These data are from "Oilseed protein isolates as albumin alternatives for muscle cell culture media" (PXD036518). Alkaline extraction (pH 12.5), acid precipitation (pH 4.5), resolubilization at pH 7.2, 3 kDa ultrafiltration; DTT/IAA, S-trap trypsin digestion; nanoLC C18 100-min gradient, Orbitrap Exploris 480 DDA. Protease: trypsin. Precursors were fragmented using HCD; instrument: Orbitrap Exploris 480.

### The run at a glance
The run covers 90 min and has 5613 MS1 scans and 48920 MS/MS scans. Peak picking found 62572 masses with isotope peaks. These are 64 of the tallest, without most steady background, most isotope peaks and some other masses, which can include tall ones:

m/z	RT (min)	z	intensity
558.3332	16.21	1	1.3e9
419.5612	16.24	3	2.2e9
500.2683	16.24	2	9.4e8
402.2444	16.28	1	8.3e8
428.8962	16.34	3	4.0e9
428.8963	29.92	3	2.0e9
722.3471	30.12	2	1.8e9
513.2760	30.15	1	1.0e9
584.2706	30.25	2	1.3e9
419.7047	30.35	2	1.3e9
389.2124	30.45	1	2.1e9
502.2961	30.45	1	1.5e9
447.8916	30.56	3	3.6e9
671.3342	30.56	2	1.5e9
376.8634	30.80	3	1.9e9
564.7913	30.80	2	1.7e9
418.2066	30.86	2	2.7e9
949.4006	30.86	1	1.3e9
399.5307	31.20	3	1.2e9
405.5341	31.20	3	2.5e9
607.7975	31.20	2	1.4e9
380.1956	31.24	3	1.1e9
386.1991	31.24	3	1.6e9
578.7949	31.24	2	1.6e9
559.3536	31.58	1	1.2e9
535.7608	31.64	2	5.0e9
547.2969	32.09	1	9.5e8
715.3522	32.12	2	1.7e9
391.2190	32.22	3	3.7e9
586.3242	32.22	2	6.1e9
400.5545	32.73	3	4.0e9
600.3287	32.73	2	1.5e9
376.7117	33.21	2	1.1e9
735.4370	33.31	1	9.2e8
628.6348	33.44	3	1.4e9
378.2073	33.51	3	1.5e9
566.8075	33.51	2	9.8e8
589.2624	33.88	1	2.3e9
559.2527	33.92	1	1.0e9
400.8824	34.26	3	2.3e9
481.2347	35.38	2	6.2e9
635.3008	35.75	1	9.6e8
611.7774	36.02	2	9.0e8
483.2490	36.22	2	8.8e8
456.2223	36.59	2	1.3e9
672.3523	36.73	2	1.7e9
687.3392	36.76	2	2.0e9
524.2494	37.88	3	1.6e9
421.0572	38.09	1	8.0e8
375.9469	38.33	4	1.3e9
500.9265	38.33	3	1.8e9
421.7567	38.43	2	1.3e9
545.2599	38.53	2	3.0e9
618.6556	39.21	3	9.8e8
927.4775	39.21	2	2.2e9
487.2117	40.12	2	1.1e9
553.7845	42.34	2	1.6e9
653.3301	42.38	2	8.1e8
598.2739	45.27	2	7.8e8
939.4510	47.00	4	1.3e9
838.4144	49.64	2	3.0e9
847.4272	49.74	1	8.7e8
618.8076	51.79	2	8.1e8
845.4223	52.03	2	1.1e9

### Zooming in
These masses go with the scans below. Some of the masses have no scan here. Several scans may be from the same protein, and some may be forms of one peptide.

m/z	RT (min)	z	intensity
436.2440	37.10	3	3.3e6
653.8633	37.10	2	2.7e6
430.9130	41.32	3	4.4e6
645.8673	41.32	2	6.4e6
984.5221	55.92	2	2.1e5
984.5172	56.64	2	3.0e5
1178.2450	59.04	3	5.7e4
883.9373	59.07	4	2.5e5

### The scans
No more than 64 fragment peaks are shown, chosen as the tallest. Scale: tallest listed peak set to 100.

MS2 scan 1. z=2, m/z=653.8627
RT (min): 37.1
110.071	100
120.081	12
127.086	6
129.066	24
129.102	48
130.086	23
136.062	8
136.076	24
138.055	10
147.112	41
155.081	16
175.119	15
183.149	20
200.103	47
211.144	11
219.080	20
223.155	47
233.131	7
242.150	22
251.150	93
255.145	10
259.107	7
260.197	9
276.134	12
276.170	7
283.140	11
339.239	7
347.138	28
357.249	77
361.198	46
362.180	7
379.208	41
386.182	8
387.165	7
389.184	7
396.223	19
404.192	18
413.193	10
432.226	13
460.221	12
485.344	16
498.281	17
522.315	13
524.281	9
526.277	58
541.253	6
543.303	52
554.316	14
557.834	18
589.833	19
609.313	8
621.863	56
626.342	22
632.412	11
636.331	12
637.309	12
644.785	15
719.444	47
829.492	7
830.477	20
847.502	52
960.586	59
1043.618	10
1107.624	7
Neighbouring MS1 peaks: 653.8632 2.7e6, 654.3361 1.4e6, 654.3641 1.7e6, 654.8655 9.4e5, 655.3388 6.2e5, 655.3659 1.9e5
What it could be:
1. GAAM(ox)LQSFKPIK	99%
Fragment annotation:
y1 147.112
y2 260.197
y3 357.249
y4 485.344
y5 632.412
y6 719.444
y7 847.502
y8 960.586
y9 1107.624
y9^2+ 554.316
y10^2+ 589.833
b2 129.066
b3 200.103
b4 347.138
b5 460.221
y1-18 129.102
y1-17 130.086
y3-18 339.239
y7-18 829.492
y7-17 830.477
y9-64 1043.618
y9-64^2+ 522.315
y10-64^2+ 557.834
b4-64 283.140
b5-64 396.223
b6-64 524.281
a5 432.226
p-64^2+ 621.863
internal-M(ox)LQ 389.184
Imm-F 120.081

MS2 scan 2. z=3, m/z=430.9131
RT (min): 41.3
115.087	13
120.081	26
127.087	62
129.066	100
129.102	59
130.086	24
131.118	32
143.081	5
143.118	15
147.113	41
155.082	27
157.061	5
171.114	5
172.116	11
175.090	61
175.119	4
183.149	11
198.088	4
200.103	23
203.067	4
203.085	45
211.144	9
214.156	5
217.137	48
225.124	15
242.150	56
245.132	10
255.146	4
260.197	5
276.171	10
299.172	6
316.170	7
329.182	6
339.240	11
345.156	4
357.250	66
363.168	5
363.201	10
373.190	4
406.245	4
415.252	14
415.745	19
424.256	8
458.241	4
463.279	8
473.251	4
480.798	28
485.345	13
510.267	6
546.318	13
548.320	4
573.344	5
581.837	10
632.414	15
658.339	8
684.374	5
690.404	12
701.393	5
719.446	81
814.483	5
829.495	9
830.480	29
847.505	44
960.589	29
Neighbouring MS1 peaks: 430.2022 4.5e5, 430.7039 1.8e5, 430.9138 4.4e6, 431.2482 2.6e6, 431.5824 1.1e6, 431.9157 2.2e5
Compared with scan 1, the neutral mass is about 15.99 Da lighter. Recurring here: that scan's y1, y2, y3, y4, y5, y6, y7 and y8. Shifted by that mass, divided by the ion's charge: that scan's y9^2+ to 546.318, y10^2+ to 581.837.
What it could be:
1. GAAMLQSFKPIK	99%
Fragment annotation:
y1 147.113
y2 260.197
y3 357.250
y4 485.345
y5 632.414
y6 719.446
y7 847.505
y7^2+ 424.256
y8 960.589
y8^2+ 480.798
y9^2+ 546.318
y10^2+ 581.837
b2 129.066
b3 200.103
y1-18 129.102
y1-17 130.086
y3-18 339.240
y7-18 829.495
y7-17 830.480
y7-18^2+ 415.252
y7-17^2+ 415.745
internal-AA-28 115.087
internal-AA 143.081
internal-AM-28 175.090
internal-PI-28 183.149
internal-AM 203.085
internal-PI 211.144
internal-LQ-28 214.156
internal-ML-28 217.137
internal-LQ 242.150
internal-ML 245.132
internal-FK 276.171
internal-AML 316.170
internal-LQS 329.182
internal-QSF-18 345.156
internal-QSF 363.168
internal-SFK 363.201
internal-MLQ 373.190
Imm-F 120.081

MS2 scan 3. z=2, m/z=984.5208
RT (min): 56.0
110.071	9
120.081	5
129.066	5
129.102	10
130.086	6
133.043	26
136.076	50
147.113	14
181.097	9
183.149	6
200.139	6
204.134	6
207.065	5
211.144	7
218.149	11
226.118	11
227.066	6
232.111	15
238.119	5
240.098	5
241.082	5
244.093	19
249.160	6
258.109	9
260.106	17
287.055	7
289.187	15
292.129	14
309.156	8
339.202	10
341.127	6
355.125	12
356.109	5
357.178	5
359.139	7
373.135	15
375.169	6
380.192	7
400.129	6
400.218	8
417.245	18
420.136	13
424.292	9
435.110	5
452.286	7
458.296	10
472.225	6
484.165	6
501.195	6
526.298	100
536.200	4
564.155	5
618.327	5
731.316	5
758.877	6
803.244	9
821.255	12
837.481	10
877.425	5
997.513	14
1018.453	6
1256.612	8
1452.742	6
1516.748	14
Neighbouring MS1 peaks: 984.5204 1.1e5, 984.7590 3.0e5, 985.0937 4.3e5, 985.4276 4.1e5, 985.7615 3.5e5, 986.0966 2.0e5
What it could be:
1. LPLGAPALMM(ox)SPQDVNIGK	30%
2. LPLGAPALM(ox)MSPQDVNIGK	30%
3. something else	40%
Positional isomers that this scan does not fully resolve.
Fragment annotation for the leading candidate:
y1 147.113
y2 204.134
y14 1516.748
y14^2+ 758.877
b2 211.144
b5 452.286
y1-18 129.102
y1-17 130.086
y14-64 1452.742
a2 183.149
a5 424.292

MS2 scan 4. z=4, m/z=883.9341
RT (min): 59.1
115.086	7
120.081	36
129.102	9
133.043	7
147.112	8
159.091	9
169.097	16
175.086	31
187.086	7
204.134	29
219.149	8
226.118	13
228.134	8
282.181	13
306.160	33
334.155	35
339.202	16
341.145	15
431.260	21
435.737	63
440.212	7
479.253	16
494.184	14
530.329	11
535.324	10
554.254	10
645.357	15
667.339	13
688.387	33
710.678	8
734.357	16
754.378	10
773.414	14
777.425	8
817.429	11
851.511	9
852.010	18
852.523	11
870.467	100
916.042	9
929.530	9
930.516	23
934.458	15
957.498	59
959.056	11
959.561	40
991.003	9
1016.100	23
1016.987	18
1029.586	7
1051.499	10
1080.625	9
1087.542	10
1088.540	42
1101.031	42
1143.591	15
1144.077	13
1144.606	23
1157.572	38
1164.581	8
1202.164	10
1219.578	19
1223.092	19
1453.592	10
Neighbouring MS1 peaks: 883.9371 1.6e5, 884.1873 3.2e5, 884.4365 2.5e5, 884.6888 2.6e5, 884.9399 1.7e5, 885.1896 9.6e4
What it could be:
1. FWC(cam)TWQTDRGDKLPLGAPALMMSPQDVNIGK	99%
Fragment annotation:
y1 147.112
y2 204.134
y4 431.260
y5 530.329
y6 645.357
y7 773.414
y8 870.467
y8^2+ 435.737
y9 957.498
y9^2+ 479.253
y10 1088.540
y11 1219.578
b2 334.155
b3 494.184
b11 1453.592
b17^2+ 1016.987
b18^3+ 710.678
b19^2+ 1101.031
b19^3+ 734.357
b20^2+ 1157.572
b21^2+ 1223.092
y1-18 129.102
a2 306.160
internal-AP 169.097
internal-PQ 226.118
internal-NI 228.134
internal-PAL 282.181
internal-PLGA 339.202
internal-PQD 341.145
internal-PQDV 440.212
internal-PQDVN 554.254
internal-PQDVNI 667.339
Imm-F 120.081
Imm-C(cam) 133.043
Imm-W 159.091

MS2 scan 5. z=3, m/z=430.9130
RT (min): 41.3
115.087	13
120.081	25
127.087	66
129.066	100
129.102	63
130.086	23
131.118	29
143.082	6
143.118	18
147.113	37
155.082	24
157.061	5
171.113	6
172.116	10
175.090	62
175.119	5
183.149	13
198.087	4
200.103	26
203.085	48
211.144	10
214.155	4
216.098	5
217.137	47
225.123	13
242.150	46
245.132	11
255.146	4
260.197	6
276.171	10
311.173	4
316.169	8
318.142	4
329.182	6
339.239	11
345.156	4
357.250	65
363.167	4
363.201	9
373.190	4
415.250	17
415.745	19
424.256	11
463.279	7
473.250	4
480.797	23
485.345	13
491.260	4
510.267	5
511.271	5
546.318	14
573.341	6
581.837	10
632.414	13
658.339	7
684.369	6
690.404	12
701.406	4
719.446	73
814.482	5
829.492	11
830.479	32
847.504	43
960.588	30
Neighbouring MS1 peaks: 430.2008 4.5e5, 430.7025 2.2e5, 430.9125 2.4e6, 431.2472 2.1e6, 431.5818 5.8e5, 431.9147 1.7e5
Same precursor as scan 2 and at about the same time. Shared peaks include scan 2's y5, y6, y7, y7^2+, y8, y8^2+, y9^2+ and y10^2+.
What it could be:
1. GAAMLQSFKPIK	99%
Fragment annotation:
y1 147.113
y2 260.197
y3 357.250
y4 485.345
y5 632.414
y6 719.446
y7 847.504
y7^2+ 424.256
y8 960.588
y8^2+ 480.797
y9^2+ 546.318
y10^2+ 581.837
b2 129.066
b3 200.103
y1-18 129.102
y1-17 130.086
y3-18 339.239
y7-18 829.492
y7-17 830.479
y7-18^2+ 415.250
y7-17^2+ 415.745
internal-AA-28 115.087
internal-AA 143.082
internal-AM-28 175.090
internal-PI-28 183.149
internal-QS-18 198.087
internal-AM 203.085
internal-PI 211.144
internal-LQ-28 214.155
internal-QS 216.098
internal-ML-28 217.137
internal-LQ 242.150
internal-ML 245.132
internal-FK 276.171
internal-LQS-18 311.173
internal-AML 316.169
internal-LQS 329.182
internal-QSF-18 345.156
internal-QSF 363.167
internal-SFK 363.201
internal-MLQ 373.190
internal-QSFK 491.260
Imm-F 120.081

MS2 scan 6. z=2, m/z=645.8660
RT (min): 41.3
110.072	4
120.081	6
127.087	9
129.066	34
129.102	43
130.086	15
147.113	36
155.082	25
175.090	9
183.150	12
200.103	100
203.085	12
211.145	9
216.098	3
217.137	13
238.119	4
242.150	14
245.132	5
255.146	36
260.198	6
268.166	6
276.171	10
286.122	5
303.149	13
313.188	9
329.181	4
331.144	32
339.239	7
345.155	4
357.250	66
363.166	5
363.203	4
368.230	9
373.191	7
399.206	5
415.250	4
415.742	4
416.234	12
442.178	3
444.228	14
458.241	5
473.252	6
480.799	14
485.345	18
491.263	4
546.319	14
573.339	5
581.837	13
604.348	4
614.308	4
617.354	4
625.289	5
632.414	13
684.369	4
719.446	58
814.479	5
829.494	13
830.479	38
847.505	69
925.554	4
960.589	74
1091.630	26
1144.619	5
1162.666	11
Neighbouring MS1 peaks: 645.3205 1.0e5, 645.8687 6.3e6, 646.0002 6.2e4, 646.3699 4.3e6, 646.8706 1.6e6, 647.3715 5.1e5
Same neutral mass as scan 2, at another charge and at about the same time. Recurring here: that scan's y4, y5, y6, y7, y8, y8^2+, y9^2+ and y10^2+.
What it could be:
1. GAAMLQSFKPIK	99%
Fragment annotation:
y1 147.113
y2 260.198
y3 357.250
y4 485.345
y5 632.414
y6 719.446
y7 847.505
y8 960.589
y8^2+ 480.799
y9 1091.630
y9^2+ 546.319
y10 1162.666
y10^2+ 581.837
y11^2+ 617.354
b2 129.066
b3 200.103
b4 331.144
b5 444.228
b11 1144.619
y1-18 129.102
y1-17 130.086
y3-18 339.239
y7-18 829.494
y7-17 830.479
y7-18^2+ 415.250
y7-17^2+ 415.742
a4 303.149
a5 416.234
internal-AM-28 175.090
internal-PI-28 183.150
internal-AM 203.085
internal-PI 211.145
internal-QS 216.098
internal-ML-28 217.137
internal-LQ 242.150
internal-ML 245.132
internal-FK 276.171
internal-LQS 329.181
internal-QSF-18 345.155
internal-QSF 363.166
internal-SFK 363.203
internal-MLQ 373.191
internal-QSFK 491.263
Imm-F 120.081

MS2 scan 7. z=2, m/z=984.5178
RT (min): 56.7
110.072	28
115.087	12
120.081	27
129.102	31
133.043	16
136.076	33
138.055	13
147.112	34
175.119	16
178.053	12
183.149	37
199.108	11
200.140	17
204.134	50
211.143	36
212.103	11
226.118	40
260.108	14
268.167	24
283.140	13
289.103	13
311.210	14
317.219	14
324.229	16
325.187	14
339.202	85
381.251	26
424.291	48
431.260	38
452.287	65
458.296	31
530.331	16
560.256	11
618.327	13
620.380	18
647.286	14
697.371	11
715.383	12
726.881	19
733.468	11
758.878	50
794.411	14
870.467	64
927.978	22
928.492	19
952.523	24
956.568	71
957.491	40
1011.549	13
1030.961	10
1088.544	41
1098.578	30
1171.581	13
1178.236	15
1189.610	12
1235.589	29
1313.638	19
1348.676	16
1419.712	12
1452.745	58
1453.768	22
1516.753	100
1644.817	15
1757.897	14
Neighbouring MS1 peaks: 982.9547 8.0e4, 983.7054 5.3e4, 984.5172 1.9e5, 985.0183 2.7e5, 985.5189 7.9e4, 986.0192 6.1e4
Compared with scan 4, the neutral mass is about 1564.69 Da lighter. The peaks in common include that scan's y1, y2, y4, y5, y8, y9 and y10.
What it could be:
1. LPLGAPALM(ox)MSPQDVNIGK	98%
Fragment annotation:
y1 147.112
y2 204.134
y3 317.219
y4 431.260
y5 530.331
y8 870.467
y9 957.491
y10 1088.544
y11 1235.589
y12 1348.676
y13 1419.712
y14 1516.753
y14^2+ 758.878
y15^2+ 794.411
y16 1644.817
y17 1757.897
y18^2+ 927.978
b2 211.143
b3 324.229
b4 381.251
b5 452.287
b7 620.380
b8 733.468
b10 1011.549
b11 1098.578
y1-18 129.102
y11-64 1171.581
y14-64^2+ 726.881
a2 183.149
a5 424.291
p-64^2+ 952.523
internal-PQ 226.118
internal-PLG 268.167
internal-PLGA 339.202
internal-PALM(ox)M 560.256
internal-PALM(ox)MS 647.286

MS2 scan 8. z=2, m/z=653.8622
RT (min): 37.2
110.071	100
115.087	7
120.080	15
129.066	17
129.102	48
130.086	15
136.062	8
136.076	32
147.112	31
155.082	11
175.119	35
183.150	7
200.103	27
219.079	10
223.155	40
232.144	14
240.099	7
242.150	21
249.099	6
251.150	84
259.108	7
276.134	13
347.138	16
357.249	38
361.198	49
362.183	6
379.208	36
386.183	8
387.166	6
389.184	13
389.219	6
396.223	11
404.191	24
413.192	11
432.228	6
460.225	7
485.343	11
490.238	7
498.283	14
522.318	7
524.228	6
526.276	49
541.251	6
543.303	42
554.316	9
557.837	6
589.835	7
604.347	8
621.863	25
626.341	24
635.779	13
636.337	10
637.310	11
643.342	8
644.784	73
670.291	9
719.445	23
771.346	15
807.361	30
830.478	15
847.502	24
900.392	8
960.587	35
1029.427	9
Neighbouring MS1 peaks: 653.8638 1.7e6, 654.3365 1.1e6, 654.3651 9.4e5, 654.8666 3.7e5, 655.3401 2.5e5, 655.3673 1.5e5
Same precursor as scan 1 and at about the same time. Recurring here: scan 1's y1, y3, y4, y6, y7, y8, y9^2+ and y10^2+.
What it could be:
1. GAAM(ox)LQSFKPIK	99%
Fragment annotation:
y1 147.112
y3 357.249
y4 485.343
y6 719.445
y7 847.502
y8 960.587
y9^2+ 554.316
y10^2+ 589.835
b2 129.066
b3 200.103
b4 347.138
b5 460.225
y1-18 129.102
y1-17 130.086
y7-17 830.478
y9-64^2+ 522.318
y10-64^2+ 557.837
b5-64 396.223
a5 432.228
p-64^2+ 621.863
internal-M(ox)LQ 389.184
Imm-F 120.080

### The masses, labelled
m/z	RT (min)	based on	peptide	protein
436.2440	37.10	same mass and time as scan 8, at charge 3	GAAM(ox)LQSFKPIK	a variant or close relative of BnaAnng05720D protein (A0A078HPD4)
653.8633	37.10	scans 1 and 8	GAAM(ox)LQSFKPIK	a variant or close relative of BnaAnng05720D protein (A0A078HPD4)
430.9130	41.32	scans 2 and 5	GAAMLQSFKPIK	a variant or close relative of BnaAnng05720D protein (A0A078HPD4)
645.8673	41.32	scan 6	GAAMLQSFKPIK	a variant or close relative of BnaAnng05720D protein (A0A078HPD4)
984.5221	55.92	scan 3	LPLGAPALMM(ox)SPQDVNIGK (only a guess)	a variant or close relative of BnaAnng05720D protein (A0A078HPD4), if the peptide is right
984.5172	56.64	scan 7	LPLGAPALM(ox)MSPQDVNIGK	a variant or close relative of BnaAnng05720D protein (A0A078HPD4)
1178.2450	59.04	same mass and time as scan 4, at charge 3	FWC(cam)TWQTDRGDKLPLGAPALMMSPQDVNIGK	a variant or close relative of BnaAnng05720D protein (A0A078HPD4)
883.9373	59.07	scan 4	FWC(cam)TWQTDRGDKLPLGAPALMMSPQDVNIGK	a variant or close relative of BnaAnng05720D protein (A0A078HPD4)

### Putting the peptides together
- Scans 1, 2, 4, 5, 6, 7 and 8: 3 peptides of BnaAnng05720D protein (BnaAnng05720D, A0A078HPD4) or of its close relatives. Scan 3 may belong here too.